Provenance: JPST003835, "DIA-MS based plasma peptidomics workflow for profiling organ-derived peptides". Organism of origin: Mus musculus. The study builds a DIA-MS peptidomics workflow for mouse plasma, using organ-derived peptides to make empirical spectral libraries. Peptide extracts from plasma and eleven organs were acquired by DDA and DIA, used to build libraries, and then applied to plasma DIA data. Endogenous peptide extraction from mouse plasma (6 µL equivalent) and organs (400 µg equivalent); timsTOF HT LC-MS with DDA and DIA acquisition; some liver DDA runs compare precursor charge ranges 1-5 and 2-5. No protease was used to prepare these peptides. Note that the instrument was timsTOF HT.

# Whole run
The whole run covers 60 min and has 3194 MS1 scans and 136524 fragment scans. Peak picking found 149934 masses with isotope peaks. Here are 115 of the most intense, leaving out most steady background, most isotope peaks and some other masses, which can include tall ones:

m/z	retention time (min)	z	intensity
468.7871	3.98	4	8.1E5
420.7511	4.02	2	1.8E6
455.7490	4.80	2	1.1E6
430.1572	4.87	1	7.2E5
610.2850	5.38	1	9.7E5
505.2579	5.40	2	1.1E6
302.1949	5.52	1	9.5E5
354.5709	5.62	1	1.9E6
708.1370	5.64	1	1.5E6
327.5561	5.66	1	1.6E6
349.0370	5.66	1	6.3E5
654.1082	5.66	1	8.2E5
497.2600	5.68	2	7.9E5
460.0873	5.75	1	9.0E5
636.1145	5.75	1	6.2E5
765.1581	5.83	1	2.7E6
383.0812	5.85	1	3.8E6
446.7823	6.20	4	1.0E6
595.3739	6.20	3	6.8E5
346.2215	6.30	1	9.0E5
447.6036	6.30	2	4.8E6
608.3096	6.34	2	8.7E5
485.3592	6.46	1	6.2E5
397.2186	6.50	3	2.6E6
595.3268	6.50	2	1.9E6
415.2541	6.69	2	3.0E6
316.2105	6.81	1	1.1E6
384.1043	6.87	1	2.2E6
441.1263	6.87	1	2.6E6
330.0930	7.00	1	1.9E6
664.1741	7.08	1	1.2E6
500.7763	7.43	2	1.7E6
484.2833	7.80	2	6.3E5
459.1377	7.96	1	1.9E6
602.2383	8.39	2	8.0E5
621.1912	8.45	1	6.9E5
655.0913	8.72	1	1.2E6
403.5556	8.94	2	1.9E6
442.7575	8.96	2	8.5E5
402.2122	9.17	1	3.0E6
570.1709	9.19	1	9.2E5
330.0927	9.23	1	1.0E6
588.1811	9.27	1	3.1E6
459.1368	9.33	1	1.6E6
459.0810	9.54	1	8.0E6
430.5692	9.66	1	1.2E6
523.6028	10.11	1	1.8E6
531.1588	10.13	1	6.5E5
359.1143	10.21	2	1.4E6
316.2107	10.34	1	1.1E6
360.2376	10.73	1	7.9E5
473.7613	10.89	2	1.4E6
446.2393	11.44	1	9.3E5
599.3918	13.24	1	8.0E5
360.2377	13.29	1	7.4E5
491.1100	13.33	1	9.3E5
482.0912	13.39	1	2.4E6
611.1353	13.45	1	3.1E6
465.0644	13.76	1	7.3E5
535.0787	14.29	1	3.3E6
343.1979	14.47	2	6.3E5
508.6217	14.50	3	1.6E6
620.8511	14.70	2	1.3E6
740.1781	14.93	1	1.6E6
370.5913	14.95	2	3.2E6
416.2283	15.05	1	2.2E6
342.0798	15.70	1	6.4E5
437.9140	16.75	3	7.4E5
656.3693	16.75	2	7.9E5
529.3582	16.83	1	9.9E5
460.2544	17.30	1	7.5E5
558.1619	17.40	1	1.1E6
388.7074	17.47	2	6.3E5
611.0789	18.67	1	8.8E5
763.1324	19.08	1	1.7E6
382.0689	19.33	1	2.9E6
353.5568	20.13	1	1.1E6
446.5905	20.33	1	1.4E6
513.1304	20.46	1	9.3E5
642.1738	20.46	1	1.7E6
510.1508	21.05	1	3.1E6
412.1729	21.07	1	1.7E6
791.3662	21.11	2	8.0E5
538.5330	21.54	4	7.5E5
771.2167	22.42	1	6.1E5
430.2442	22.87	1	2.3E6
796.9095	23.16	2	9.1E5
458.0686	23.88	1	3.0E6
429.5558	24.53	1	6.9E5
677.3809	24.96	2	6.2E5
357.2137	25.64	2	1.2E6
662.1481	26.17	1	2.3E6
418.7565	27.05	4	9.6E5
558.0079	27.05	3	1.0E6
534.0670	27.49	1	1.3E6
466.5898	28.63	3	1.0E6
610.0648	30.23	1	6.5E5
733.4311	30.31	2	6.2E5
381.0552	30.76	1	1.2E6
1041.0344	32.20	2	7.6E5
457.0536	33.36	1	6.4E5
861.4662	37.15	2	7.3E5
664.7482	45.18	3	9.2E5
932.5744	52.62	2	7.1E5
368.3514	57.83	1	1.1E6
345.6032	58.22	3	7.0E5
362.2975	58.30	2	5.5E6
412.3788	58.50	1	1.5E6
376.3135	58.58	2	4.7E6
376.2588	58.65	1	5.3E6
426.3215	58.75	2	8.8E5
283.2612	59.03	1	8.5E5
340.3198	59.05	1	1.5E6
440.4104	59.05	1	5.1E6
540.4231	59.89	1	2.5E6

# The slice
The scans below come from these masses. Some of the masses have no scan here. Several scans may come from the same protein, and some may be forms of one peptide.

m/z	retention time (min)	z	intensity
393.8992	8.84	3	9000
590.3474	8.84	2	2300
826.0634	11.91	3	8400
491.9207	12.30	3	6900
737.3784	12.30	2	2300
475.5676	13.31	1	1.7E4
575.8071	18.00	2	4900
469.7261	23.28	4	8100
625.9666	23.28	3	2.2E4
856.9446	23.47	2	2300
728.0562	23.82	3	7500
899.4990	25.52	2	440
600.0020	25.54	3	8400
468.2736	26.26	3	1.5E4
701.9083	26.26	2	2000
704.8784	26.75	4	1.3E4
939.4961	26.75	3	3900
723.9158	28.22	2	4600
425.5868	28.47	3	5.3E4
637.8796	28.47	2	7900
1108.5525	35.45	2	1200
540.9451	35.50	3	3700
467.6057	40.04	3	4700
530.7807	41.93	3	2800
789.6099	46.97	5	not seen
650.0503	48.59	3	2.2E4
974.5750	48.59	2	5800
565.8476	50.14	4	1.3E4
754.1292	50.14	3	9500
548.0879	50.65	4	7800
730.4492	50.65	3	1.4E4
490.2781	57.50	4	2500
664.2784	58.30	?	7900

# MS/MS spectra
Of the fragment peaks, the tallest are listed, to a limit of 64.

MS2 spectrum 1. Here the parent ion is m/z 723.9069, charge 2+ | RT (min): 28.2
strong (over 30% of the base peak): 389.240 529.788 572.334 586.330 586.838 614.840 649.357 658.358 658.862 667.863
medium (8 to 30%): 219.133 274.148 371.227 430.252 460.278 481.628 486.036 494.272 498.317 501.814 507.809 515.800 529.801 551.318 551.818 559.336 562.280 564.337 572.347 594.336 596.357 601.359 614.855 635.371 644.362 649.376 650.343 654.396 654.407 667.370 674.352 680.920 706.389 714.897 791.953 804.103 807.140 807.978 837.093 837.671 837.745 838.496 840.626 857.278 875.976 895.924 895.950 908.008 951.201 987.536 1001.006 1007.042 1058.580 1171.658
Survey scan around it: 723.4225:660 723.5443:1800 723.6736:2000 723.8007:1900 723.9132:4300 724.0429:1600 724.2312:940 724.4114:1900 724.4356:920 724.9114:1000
Best candidate: AGQKIRFGEALGSL
How sure: 0.90
Could also be: -
Source protein: Phosphatidylserine decarboxylase proenzyme, mitochondrial (Pisd, Q8BSF4)
Peak identities: 529.788 (b10++), 586.838 (y11-H2O++), 658.862 (b13++ isotope), 389.240 (y4), 586.330 (b11++), 649.357 (b13-H2O++), 658.358 (b13++), 614.840 (b12++), 654.407 (b6), 460.278 (y5), 219.133 (y2), 1058.580 (b10), 987.536 (b9), 371.227 (y4-H2O), 494.272 (b9++), 714.897 (parent-H2O++), 1171.658 (b11)

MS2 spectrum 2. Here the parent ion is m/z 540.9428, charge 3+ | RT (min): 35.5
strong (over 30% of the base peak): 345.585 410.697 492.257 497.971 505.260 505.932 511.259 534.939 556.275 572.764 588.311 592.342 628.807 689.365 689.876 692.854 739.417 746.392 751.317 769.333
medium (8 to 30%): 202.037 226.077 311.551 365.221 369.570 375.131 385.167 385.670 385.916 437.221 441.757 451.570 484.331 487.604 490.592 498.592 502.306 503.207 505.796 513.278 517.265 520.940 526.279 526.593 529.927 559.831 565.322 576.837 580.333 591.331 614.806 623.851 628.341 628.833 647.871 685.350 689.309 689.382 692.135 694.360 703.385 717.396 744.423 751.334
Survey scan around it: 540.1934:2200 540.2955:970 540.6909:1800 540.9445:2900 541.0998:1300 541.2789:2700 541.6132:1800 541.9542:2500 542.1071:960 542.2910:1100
Best candidate: (+42.01)-SNMEKHLFNLKFA
How sure: 0.99
Could also be: -
Source protein: Charged multivesicular body protein 1B1 (Chmp1b1, Q99LU0) (or a close relative)
Peak identities: 534.939 (parent-H2O+++), 746.392 (y12++), 689.365 (y11++), 628.807 (b10++), 692.854 (b11++), 769.333 (b6), 739.417 (y6), 751.317 (b6-H2O), 592.342 (y5), 623.851 (y10++), 375.131 (b3), 385.167 (b6++), 365.221 (y3)

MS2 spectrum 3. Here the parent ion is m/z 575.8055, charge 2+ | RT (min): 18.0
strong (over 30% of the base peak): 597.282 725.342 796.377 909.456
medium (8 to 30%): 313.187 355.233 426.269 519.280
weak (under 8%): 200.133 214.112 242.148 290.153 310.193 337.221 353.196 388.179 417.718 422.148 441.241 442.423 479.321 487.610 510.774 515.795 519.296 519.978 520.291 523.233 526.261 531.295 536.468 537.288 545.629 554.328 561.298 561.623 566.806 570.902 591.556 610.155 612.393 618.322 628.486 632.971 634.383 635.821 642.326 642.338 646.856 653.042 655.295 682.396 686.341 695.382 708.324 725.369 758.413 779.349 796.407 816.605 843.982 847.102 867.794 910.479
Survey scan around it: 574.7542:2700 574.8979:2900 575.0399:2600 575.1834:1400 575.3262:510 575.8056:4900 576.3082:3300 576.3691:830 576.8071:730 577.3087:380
Best candidate: (+42.01)-AKIAQGAMYR
How sure: 0.99
Could also be: -
Source protein: Annexin A6 (Anxa6, P14824)
Peak identities: 796.377 (y7), 597.282 (y5), 909.456 (y8), 725.342 (y6), 355.233 (b3), 519.280 (y9++), 313.187 (internal-IAQ), 426.269 (b4), 337.221 (b3-H2O), 242.148 (b2), 566.806 (parent-H2O++), 779.349 (y7-NH3), 510.774 (y9-NH3++), 796.407 (b8-NH3), 554.328 (b5), 523.233 (y4-NH3), 708.324 (y6-NH3), 682.396 (b7)

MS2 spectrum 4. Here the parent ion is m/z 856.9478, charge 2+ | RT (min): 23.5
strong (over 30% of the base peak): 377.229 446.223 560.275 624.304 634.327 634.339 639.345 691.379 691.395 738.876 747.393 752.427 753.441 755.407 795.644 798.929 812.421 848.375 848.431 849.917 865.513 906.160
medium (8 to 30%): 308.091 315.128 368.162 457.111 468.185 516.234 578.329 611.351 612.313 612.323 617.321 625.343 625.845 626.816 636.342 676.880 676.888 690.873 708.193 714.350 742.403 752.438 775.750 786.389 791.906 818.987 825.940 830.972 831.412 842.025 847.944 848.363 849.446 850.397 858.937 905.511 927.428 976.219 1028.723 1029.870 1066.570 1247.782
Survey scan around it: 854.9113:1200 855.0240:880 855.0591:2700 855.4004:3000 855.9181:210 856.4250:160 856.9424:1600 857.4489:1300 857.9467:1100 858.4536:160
Best candidate: KPGEQVLLSNSNLQDA
How sure: 0.99
Could also be: -
Source protein: Anamorsin (Ciapin1, Q8WTY4)
Peak identities: 865.513 (b8), 812.421 (b15++), 848.431 (parent-NH3++), 752.427 (b7), 639.345 (b6), 446.223 (y4), 634.339 (b12++), 560.275 (y5), 848.375 (y8), 690.873 (b13++), 611.351 (a6), 1066.570 (b10), 315.128 (y3-H2O), 847.944 (parent-H2O++)

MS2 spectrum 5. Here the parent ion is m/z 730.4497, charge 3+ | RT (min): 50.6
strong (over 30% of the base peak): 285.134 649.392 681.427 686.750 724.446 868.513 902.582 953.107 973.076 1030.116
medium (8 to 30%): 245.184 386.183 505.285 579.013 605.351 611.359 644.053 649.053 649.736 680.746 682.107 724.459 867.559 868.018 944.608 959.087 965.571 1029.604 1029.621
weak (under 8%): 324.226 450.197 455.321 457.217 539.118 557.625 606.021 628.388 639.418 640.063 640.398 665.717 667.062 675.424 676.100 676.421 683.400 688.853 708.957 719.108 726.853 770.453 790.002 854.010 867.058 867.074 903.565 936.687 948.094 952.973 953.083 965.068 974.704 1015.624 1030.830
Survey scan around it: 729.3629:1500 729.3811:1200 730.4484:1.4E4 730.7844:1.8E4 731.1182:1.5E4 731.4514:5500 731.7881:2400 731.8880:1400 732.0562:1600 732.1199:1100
Best candidate: FHTAPVRSLFLLRPVPILL
How sure: 0.90
Could also be: -
Source protein: Phosphatidylserine decarboxylase proenzyme, mitochondrial (Pisd, Q8BSF4)
Peak identities: 973.076 (b17++), 953.107 (y17++), 724.446 (parent-H2O+++), 285.134 (b2), 681.427 (y18+++), 1030.116 (b18++ isotope), 902.582 (y16++), 868.513 (b15++ isotope), 868.018 (b15++), 1029.621 (b18++), 386.183 (b3), 944.608 (y17-NH3++), 505.285 (b9++), 245.184 (y2), 324.226 (internal-PIL), 457.217 (b4), 867.058 (y15++), 455.321 (y4)

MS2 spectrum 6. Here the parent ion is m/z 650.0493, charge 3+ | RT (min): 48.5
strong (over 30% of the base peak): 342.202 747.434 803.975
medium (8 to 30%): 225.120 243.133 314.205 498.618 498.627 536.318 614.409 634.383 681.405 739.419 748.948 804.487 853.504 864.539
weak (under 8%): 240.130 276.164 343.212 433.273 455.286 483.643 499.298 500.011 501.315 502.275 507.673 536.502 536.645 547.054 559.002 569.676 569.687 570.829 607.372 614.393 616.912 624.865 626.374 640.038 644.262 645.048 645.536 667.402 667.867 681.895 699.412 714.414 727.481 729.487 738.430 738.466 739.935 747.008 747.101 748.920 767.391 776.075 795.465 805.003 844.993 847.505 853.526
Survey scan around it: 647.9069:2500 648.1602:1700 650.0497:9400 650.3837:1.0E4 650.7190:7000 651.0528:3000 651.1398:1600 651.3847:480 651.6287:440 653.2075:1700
Best candidate: (+42.01)-SLVIPEKFQHILRVLN
How sure: 0.99
Could also be: -
Source protein: Small ribosomal subunit protein uS13 (Rps18, P62270)
Peak identities: 747.434 (y12++), 342.202 (b3), 803.975 (y13++), 225.120 (b2-H2O), 243.133 (b2), 314.205 (a3), 634.383 (y10++), 536.318 (y13+++), 853.504 (y14++), 864.539 (y7), 795.465 (y13-NH3++), 727.481 (y6), 455.286 (b4), 614.393 (y5), 738.430 (y12-H2O++), 667.867 (b11++), 501.315 (y4), 844.993 (y14-NH3++), 847.505 (y7-NH3)

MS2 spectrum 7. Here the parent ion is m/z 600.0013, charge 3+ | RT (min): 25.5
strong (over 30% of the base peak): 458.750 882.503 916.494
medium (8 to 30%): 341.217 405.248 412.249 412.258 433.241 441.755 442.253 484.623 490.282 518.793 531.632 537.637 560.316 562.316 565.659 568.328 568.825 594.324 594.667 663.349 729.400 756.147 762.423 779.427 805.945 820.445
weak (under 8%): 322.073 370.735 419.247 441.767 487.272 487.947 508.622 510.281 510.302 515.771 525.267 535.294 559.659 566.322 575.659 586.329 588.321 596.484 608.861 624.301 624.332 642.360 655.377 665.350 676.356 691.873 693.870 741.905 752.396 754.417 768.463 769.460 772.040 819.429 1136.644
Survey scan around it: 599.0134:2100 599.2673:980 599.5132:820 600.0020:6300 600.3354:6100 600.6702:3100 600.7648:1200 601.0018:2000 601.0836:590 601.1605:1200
Best candidate: (+42.01)-AKVAKDLNPGVQKMSLG
How sure: 0.99
Could also be: -
Source protein: LIM and cysteine-rich domains protein 1 (Lmcd1, Q8VEE1)
Peak identities: 458.750 (y9++), 882.503 (b8), 916.494 (y9), 433.241 (b8-NH3++), 663.349 (y6), 518.793 (b10++), 729.400 (y14++), 562.316 (y16+++), 568.328 (b11++), 762.423 (y7), 341.217 (b3), 594.324 (parent-NH3+++), 412.258 (b4), 442.253 (b8++ isotope), 490.282 (b9++), 441.755 (b8++), 510.281 (b10-NH3++), 535.294 (y5), 655.377 (b6), 693.870 (y13++), 510.302 (internal-PGVQK), 515.771 (y10++), 768.463 (b7), 487.272 (internal-VQKM)

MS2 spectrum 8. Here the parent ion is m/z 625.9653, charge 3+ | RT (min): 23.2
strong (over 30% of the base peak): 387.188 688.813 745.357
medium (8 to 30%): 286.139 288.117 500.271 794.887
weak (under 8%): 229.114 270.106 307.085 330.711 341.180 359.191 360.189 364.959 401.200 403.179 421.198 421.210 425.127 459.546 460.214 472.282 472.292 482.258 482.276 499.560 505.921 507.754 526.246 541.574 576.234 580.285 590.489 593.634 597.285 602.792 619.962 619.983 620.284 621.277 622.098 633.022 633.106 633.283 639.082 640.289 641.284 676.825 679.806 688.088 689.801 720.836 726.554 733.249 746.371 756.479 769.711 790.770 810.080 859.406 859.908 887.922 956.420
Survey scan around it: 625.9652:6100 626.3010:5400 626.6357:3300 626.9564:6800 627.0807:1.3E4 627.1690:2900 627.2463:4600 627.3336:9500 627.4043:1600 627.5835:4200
Best candidate: TGEVIPPMRDFPDQHH
How sure: 0.99
Could also be: -
Source protein: NADH dehydrogenase [ubiquinone] 1 beta subcomplex subunit 6 (Ndufb6, Q3UIU2)
Peak identities: 688.813 (y11++), 745.357 (y12++), 387.188 (b4), 794.887 (y13++), 288.117 (b3), 500.271 (b5), 286.139 (internal-GEV), 887.922 (y15++), 359.191 (a4), 859.908 (y14++ isotope), 640.289 (y10++), 679.806 (y11-H2O++), 526.246 (y8++), 619.962 (parent-H2O+++), 859.406 (y14++), 482.258 (b5-H2O), 403.179 (internal-MRD), 597.285 (internal-PPMRD), 620.284 (parent-NH3+++), 633.283 (y5), 270.106 (b3-H2O), 421.198 (y3)

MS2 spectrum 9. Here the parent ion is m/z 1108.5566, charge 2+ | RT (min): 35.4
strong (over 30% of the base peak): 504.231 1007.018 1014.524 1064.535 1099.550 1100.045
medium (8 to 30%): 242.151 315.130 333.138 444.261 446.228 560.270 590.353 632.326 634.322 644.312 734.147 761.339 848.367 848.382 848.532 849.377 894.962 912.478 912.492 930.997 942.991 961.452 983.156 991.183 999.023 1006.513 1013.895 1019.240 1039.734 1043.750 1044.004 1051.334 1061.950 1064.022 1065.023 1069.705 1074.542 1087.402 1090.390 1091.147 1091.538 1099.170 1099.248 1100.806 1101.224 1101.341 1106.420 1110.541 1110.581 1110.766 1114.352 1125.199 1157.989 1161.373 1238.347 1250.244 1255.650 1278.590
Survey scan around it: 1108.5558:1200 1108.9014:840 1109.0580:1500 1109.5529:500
Relative to scan 4, the neutral mass is about 503.22 Da heavier. Shared peaks include scan 4's y4, y5 and y8. Shifted by that mass, divided by the ion's charge: that scan's b7 to 1255.650 (b12 here), b15++ to 1064.022 (b20++ here).
Best candidate: GMPAFKPGEQVLLSNSNLQDA
How sure: 0.99
Could also be: -
Source protein: Anamorsin (Ciapin1, Q8WTY4)
Peak identities: 1014.524 (y19++), 504.231 (b5), 1100.045 (parent-NH3++), 1099.550 (parent-H2O++), 333.138 (y3), 761.339 (y7), 848.382 (y8), 444.261 (internal-PAFK), 961.452 (y9), 1255.650 (b12), 446.228 (y4), 1006.513 (b19++), 632.326 (b6), 560.270 (y5), 315.130 (y3-H2O), 1074.542 (y10), 1064.022 (b20++)

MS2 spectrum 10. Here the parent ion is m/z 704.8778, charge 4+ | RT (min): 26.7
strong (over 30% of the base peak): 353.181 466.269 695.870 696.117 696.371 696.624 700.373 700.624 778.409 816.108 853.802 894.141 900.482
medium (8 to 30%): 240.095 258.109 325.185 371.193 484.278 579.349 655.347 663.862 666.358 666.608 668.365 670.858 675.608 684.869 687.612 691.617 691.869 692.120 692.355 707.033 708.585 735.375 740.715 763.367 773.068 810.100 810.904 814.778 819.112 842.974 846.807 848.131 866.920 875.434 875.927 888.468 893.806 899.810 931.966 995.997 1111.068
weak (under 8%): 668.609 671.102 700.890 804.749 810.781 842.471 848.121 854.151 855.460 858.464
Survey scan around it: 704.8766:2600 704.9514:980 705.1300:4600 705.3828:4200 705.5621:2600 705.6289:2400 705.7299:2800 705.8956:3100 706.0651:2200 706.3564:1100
Best candidate: EQIILTKQLEAEREKMLEKGSQNT
How sure: 0.99
Could also be: -
Source protein: Protein PET117 homolog, mitochondrial (Pet117, P0DJF2)
Peak identities: 700.373 (parent-H2O++++), 700.624 (parent-NH3++++), 816.108 (y21+++), 853.802 (y22+++), 778.409 (y20+++), 353.181 (b3-H2O), 466.269 (b4-H2O), 740.715 (y19+++), 899.810 (b23+++), 258.109 (b2), 371.193 (b3), 995.997 (y17++), 810.904 (y14++), 931.966 (y16++), 240.095 (b2-H2O), 707.033 (y18+++), 875.434 (y15++), 866.920 (y15-NH3++), 763.367 (y7), 484.278 (b4), 819.112 (b21+++), 579.349 (b5-H2O)

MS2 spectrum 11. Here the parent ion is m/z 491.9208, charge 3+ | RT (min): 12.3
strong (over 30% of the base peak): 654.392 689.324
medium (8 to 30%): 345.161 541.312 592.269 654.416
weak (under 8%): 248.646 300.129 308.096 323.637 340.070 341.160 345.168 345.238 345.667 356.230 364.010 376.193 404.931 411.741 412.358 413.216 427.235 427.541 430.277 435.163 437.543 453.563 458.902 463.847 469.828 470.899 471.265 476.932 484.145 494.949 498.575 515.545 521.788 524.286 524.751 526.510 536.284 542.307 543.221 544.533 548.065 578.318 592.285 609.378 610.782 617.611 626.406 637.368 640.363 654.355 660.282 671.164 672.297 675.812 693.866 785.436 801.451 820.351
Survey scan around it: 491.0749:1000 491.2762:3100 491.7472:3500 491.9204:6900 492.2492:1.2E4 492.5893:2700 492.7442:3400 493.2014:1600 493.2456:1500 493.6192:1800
Best candidate: KLNGQLMPSERNS
How sure: 0.99
Could also be: -
Source protein: Krev interaction trapped protein 1 (Krit1, Q6S5J6)
Peak identities: 689.324 (y6), 654.392 (b6), 541.312 (b5), 592.269 (y5), 345.161 (y6++), 637.368 (b6-NH3), 785.436 (b7), 413.216 (internal-LNGQ), 672.297 (y6-NH3), 820.351 (y7), 356.230 (b3), 524.286 (b5-NH3), 300.129 (internal-NGQ), 376.193 (y3)

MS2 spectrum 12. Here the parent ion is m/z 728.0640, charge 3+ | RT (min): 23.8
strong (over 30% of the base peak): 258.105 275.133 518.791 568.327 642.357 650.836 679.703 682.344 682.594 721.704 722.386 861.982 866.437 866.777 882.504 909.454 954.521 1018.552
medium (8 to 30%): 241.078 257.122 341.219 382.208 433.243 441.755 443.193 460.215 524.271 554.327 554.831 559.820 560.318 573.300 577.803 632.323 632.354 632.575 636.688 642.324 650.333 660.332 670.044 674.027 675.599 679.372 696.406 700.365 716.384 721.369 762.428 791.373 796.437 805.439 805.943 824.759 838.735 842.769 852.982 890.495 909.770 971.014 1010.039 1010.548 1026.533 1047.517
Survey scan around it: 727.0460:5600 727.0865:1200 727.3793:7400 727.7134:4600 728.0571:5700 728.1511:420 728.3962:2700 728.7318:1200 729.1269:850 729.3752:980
Relative to scan 7, the neutral mass is about 384.19 Da heavier. The peaks in common include scan 7's b3, b8, b8++, b10++ and b11++. Shifted by that mass, divided by the ion's charge: that scan's y6 to 1047.517 (y9 here), y9++ to 650.836 (y12++ here).
Best candidate: (+42.01)-AKVAKDLNPGVQKMSLGQQQ
How sure: 0.99
Could also be: -
Source protein: LIM and cysteine-rich domains protein 1 (Lmcd1, Q8VEE1)
Peak identities: 954.521 (b18++), 1018.552 (b19++), 882.504 (b8), 650.836 (y12++), 722.386 (parent-NH3+++), 861.982 (b16++), 568.327 (b11++), 258.105 (y2-NH3), 518.791 (b10++), 275.133 (y2), 460.215 (y4), 257.122 (y2-H2O), 805.943 (b15++ isotope), 642.324 (y6-H2O), 805.439 (b15++), 696.406 (b13++), 1047.517 (y9), 573.300 (y5), 1010.548 (b19-NH3++ isotope), 660.332 (y6), 890.495 (b17++), 441.755 (b8++), 971.014 (y18++), 632.354 (b12++), 560.318 (b11-NH3++ isotope), 433.243 (b8-NH3++), 852.982 (b16-H2O++), 382.208 (internal-LNPG), 791.373 (y7), 559.820 (b11-NH3++), 443.193 (y4-NH3), 796.437 (b15-H2O++), 341.219 (b3), 1010.039 (b19-NH3++), 524.271 (y9++)

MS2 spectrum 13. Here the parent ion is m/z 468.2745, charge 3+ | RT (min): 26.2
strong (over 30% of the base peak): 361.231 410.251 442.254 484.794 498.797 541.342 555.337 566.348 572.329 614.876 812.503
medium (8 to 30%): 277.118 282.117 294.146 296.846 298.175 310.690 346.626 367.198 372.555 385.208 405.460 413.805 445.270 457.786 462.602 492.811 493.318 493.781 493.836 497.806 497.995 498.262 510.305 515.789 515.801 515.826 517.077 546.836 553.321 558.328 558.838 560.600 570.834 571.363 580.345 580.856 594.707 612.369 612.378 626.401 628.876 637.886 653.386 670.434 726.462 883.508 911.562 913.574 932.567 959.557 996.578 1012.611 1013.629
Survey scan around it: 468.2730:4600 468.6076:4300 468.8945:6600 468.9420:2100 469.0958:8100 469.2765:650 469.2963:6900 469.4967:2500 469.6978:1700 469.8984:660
Best candidate: PTVSVKRDLLFQ
How sure: 0.99
Could also be: -
Source protein: Phenylalanine--tRNA ligase beta subunit (Farsb, Q9WUA2)
Peak identities: 555.337 (b10++), 442.254 (b8++), 498.797 (b9++), 628.876 (b11++), 653.386 (y11++), 277.118 (y2-NH3), 553.321 (y9++), 294.146 (y2), 385.208 (b4), 612.369 (b6), 462.602 (parent-NH3+++), 883.508 (b8), 367.198 (b4-H2O), 298.175 (b3), 996.578 (b9)

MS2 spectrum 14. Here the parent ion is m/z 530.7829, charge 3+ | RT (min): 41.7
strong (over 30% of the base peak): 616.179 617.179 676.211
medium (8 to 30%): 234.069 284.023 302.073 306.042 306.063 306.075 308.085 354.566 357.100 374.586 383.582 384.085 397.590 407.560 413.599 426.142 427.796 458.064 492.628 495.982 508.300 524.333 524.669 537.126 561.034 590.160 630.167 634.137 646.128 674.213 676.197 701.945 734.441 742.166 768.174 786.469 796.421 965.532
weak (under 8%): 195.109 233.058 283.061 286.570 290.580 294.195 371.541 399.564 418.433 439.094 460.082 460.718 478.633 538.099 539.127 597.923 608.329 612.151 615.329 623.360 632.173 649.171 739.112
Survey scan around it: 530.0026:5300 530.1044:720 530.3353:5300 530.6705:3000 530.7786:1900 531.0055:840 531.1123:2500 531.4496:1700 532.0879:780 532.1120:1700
Best candidate: unknown

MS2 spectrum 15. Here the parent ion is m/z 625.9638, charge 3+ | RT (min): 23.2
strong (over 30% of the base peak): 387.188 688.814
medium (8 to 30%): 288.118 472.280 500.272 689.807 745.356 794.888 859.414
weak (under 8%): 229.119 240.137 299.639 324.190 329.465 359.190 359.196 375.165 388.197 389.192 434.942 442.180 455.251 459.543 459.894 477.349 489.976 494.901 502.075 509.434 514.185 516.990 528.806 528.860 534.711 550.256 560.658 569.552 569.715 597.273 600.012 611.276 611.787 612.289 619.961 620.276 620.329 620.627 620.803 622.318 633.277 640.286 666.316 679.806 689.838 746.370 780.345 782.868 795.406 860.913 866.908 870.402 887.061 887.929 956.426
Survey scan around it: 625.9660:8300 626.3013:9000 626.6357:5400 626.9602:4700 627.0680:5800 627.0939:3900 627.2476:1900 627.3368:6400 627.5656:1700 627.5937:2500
The same precursor as scan 8 and at about the same time. Shared peaks include that scan's b5, y5, y10++, y11++, y12++, y13++, y14++ and y15++.
Best candidate: TGEVIPPMRDFPDQHH
How sure: 0.99
Could also be: -
Source protein: NADH dehydrogenase [ubiquinone] 1 beta subcomplex subunit 6 (Ndufb6, Q3UIU2)
Peak identities: 688.814 (y11++), 387.188 (b4), 745.356 (y12++), 794.888 (y13++), 500.272 (b5), 288.118 (b3), 472.280 (a5), 859.414 (y14++), 887.929 (y15++), 860.913 (b15++), 633.277 (y5), 780.345 (y6), 229.119 (internal-EV), 619.961 (parent-H2O+++), 359.196 (a4), 679.806 (y11-H2O++), 622.318 (b11++), 640.286 (y10++)

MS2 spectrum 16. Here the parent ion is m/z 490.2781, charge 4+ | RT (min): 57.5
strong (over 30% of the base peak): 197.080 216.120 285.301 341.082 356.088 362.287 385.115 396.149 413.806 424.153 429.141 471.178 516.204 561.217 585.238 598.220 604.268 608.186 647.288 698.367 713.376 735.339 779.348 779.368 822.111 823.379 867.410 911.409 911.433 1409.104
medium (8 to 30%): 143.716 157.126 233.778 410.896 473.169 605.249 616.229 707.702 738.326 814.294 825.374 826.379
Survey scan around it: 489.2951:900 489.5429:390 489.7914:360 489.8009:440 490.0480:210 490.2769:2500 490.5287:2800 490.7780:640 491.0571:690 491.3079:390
Best candidate: no confident match

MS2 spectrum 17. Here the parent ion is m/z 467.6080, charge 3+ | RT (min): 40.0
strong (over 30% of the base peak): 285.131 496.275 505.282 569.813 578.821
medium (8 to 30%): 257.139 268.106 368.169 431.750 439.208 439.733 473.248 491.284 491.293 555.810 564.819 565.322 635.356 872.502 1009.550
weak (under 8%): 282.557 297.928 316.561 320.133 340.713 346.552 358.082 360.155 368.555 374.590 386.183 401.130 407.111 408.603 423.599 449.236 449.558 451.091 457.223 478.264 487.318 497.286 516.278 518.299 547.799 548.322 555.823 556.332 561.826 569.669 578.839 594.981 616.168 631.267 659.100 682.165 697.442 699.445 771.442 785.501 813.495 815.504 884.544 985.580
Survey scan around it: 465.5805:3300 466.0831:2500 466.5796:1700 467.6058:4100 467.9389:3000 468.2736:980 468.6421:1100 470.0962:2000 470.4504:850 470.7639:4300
Relative to scan 5, the neutral mass is about 788.53 Da lighter. The peaks in common include that scan's b2, b3, b4 and b9++. Shifted by that mass, divided by the ion's charge: scan 5's b17++ to 578.821 (b10++ here), b18++ to 635.356 (b11++ here).
Best candidate: FHTAPVRSLFLL
How sure: 0.99
Could also be: -
Source protein: Phosphatidylserine decarboxylase proenzyme, mitochondrial (Pisd, Q8BSF4)
Peak identities: 505.282 (b9++), 285.131 (b2), 578.821 (b10++), 569.813 (b10-H2O++), 496.275 (b9-H2O++), 439.208 (b4-H2O), 257.139 (a2), 635.356 (b11++), 368.169 (b3-H2O), 439.733 (b8-H2O++), 1009.550 (b9), 386.183 (b3), 457.223 (b4)

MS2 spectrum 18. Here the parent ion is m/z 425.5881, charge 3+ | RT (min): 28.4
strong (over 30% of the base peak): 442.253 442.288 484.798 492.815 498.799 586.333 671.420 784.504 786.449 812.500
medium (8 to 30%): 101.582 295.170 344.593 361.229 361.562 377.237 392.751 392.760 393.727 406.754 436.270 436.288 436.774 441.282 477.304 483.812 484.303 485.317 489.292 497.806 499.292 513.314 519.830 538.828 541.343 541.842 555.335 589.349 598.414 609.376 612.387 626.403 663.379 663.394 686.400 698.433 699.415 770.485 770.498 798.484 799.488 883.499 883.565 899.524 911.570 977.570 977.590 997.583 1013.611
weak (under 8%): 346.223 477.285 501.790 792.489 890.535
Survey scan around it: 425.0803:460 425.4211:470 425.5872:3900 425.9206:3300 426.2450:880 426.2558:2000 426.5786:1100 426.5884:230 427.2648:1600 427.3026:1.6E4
Compared with scan 13, this peptide measures about 128.06 Da lighter. Recurring here: that scan's b8, b8++, b9++ and b10++. Shifted by that mass, divided by the ion's charge: that scan's y9++ to 489.292 (y8++ here), y11++ to 589.349 (y10++ here).
Best candidate: PTVSVKRDLLF
How sure: 0.99
Could also be: -
Source protein: Phenylalanine--tRNA ligase beta subunit (Farsb, Q9WUA2)
Peak identities: 442.253 (b8++), 498.799 (b9++), 589.349 (y10++), 489.292 (y8++), 977.570 (y8), 436.774 (y7-H2O++), 538.828 (y9++), 663.379 (y5), 555.335 (b10++), 883.499 (b8), 890.535 (y7)

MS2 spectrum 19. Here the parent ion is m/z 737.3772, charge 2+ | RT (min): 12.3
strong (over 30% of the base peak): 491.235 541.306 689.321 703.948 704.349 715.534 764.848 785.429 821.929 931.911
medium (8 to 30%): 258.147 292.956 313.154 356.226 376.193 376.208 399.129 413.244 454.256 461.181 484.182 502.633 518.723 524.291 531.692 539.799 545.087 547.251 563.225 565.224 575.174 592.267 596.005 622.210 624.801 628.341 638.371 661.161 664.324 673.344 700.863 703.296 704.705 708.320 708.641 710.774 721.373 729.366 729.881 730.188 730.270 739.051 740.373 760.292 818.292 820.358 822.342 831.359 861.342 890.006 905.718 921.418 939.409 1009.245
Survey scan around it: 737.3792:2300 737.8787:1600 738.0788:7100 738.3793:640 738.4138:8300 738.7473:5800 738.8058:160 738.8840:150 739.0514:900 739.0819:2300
Same neutral mass as scan 11, at another charge and at about the same time. Recurring here: scan 11's b3, b5, b7, y3, y5, y6 and y7.
Best candidate: KLNGQLMPSERNS
How sure: 0.99
Could also be: -
Source protein: Krev interaction trapped protein 1 (Krit1, Q6S5J6)
Peak identities: 689.321 (y6), 785.429 (b7), 541.306 (b5), 413.244 (b4), 356.226 (b3), 820.358 (y7), 376.193 (y3), 664.324 (y12-H2O++), 592.267 (y5)

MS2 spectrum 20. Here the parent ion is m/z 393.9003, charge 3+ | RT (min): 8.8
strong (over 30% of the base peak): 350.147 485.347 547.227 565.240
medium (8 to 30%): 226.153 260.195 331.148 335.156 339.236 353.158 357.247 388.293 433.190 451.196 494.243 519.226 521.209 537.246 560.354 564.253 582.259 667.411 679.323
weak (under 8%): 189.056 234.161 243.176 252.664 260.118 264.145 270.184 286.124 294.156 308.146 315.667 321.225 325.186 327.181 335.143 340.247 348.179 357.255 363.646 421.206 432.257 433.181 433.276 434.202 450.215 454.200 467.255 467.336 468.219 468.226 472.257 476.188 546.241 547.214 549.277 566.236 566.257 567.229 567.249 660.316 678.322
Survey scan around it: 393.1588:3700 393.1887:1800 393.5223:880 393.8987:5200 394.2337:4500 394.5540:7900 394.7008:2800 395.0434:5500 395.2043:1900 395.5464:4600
Best candidate: QTHTNIPKLK
How sure: 0.95
Could also be: -
Source protein: Dipeptidase 1 (Dpep1, P31428)
Peak identities: 485.347 (y4), 565.240 (b5-NH3), 350.147 (b3-NH3), 339.236 (internal-IPK), 388.293 (y3), 353.158 (internal-HTN), 226.153 (internal-PK), 564.253 (b5-H2O), 451.196 (b4-NH3), 582.259 (b5), 260.195 (y2), 468.219 (b4), 678.322 (b6-NH3), 335.143 (internal-HTN-H2O), 454.200 (internal-THTN), 467.336 (y4-H2O), 450.215 (b4-H2O), 325.186 (internal-NIP), 243.176 (y4++), 348.179 (b6++)

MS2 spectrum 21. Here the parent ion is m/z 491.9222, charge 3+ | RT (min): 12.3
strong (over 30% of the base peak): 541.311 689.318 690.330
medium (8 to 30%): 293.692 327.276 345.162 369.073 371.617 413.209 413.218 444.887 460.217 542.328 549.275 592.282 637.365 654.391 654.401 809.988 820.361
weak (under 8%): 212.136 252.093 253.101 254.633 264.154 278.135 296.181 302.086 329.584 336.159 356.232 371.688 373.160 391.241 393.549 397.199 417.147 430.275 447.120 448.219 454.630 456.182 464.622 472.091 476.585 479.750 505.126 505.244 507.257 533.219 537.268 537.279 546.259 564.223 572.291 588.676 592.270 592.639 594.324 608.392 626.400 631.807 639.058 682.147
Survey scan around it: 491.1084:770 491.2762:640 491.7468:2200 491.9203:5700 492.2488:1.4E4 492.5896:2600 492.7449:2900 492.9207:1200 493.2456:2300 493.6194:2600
The same precursor as scan 11 and at about the same time. Recurring here: scan 11's b3, b5, b6, y5, y6, y6++ and y7.
Best candidate: KLNGQLMPSERNS
How sure: 0.99
Could also be: -
Source protein: Krev interaction trapped protein 1 (Krit1, Q6S5J6)
Peak identities: 689.318 (y6), 541.311 (b5), 654.391 (b6), 345.162 (y6++), 820.361 (y7), 413.218 (internal-LNGQ), 637.365 (b6-NH3), 356.232 (b3), 626.400 (a6), 592.270 (y5), 505.244 (y4), 336.159 (y6-H2O++)

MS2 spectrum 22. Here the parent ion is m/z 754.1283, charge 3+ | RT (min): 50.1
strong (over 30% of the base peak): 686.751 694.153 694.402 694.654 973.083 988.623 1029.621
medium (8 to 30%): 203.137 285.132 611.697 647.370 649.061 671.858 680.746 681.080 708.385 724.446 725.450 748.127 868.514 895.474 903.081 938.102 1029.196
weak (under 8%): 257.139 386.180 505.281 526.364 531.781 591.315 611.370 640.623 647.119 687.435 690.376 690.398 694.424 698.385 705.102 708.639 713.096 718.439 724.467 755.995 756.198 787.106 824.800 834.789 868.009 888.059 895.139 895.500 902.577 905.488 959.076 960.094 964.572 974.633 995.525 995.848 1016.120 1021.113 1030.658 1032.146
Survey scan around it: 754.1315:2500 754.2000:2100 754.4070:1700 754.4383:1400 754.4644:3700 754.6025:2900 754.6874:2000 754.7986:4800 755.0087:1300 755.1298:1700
Against scan 5, this peptide measures about 71.04 Da heavier. Recurring here: that scan's b2, b3, b9++, b15++, b17++ and b18++. Moved by the same mass, divided by the ion's charge: that scan's y4 to 526.364 (y5 here), y15++ to 902.577 (y16++ here), y16++ to 938.102 (y17++ here), y17++ to 988.623 (y18++ here), y18+++ to 705.102 (y19+++ here).
Best candidate: FHTAPVRSLFLLRPVPILLA
How sure: 0.90
Could also be: -
Source protein: Phosphatidylserine decarboxylase proenzyme, mitochondrial (Pisd, Q8BSF4)
Peak identities: 1029.621 (b18++), 973.083 (b17++), 988.623 (y18++), 285.132 (b2), 748.127 (parent-H2O+++), 868.514 (b15++ isotope), 203.137 (y2), 938.102 (y17++), 868.009 (b15++), 902.577 (y16++), 1021.113 (b18-NH3++), 705.102 (y19+++), 526.364 (y5), 964.572 (b17-NH3++), 386.180 (b3), 257.139 (a2), 505.281 (b9++), 974.633 (y9-NH3)

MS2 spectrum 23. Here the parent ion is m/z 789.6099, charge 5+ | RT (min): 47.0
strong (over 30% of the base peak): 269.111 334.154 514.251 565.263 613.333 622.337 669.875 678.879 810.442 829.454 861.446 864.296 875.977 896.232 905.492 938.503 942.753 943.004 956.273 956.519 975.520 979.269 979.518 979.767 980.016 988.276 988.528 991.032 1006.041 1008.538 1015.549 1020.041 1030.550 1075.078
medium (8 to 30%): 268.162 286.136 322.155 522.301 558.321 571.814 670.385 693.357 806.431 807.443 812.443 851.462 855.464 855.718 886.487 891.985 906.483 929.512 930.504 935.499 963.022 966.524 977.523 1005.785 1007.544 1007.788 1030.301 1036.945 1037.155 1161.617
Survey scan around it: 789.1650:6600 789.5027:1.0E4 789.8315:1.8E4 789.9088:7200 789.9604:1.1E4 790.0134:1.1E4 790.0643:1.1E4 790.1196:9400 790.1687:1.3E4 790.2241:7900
Best candidate: unidentified

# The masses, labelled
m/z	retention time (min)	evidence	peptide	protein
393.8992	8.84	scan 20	QTHTNIPKLK	Dpep1
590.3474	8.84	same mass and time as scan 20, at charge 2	QTHTNIPKLK	Dpep1
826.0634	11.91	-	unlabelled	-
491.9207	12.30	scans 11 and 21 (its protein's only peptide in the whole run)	KLNGQLMPSERNS	Krit1 (rests on one peptide)
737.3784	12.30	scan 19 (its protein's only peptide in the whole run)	KLNGQLMPSERNS	Krit1 (rests on one peptide)
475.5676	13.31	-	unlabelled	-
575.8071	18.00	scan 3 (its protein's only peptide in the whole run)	(+42.01)-AKIAQGAMYR	Anxa6 (rests on one peptide)
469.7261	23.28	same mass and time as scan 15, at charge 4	TGEVIPPMRDFPDQHH	Ndufb6
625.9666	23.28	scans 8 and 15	TGEVIPPMRDFPDQHH	Ndufb6
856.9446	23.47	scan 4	KPGEQVLLSNSNLQDA	Ciapin1
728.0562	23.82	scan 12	(+42.01)-AKVAKDLNPGVQKMSLGQQQ	Lmcd1
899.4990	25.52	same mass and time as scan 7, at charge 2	(+42.01)-AKVAKDLNPGVQKMSLG	Lmcd1
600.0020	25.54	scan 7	(+42.01)-AKVAKDLNPGVQKMSLG	Lmcd1
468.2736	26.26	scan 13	PTVSVKRDLLFQ	Farsb
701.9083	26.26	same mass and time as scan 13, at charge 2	PTVSVKRDLLFQ	Farsb
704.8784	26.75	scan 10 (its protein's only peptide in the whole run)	EQIILTKQLEAEREKMLEKGSQNT	Pet117 (rests on one peptide)
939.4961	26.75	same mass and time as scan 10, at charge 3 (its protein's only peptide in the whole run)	EQIILTKQLEAEREKMLEKGSQNT	Pet117 (rests on one peptide)
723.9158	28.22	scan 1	AGQKIRFGEALGSL	Pisd
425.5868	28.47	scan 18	PTVSVKRDLLF	Farsb
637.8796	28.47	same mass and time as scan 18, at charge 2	PTVSVKRDLLF	Farsb
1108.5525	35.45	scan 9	GMPAFKPGEQVLLSNSNLQDA	Ciapin1
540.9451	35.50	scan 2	(+42.01)-SNMEKHLFNLKFA	Chmp1b1 (or a close relative)
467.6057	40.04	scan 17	FHTAPVRSLFLL	Pisd
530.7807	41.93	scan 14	unlabelled	-
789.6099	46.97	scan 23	unlabelled	-
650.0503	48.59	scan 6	(+42.01)-SLVIPEKFQHILRVLN	Rps18
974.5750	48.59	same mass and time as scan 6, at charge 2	(+42.01)-SLVIPEKFQHILRVLN	Rps18
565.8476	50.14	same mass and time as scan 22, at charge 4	FHTAPVRSLFLLRPVPILLA	Pisd
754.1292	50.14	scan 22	FHTAPVRSLFLLRPVPILLA	Pisd
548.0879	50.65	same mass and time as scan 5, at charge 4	FHTAPVRSLFLLRPVPILL	Pisd
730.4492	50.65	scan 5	FHTAPVRSLFLLRPVPILL	Pisd
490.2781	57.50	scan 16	unlabelled	-
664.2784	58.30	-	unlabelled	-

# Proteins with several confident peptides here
- Scans 1, 5, 17 and 22: 4 peptides of Phosphatidylserine decarboxylase proenzyme, mitochondrial (Pisd, Q8BSF4). These scans cover residues 50-69 and 393-406 of its 406 residues.
- Scans 4 and 9: 2 peptides of Anamorsin (Ciapin1, Q8WTY4). These scans cover residues 289-309 of its 309 residues.
- Scans 7 and 12: 2 peptides of LIM and cysteine-rich domains protein 1 (Lmcd1, Q8VEE1). These scans cover residues 2-21 of its 365 residues.
- Scans 13 and 18: 2 peptides of Phenylalanine--tRNA ligase beta subunit (Farsb, Q9WUA2). These scans cover residues 2-13 of its 589 residues.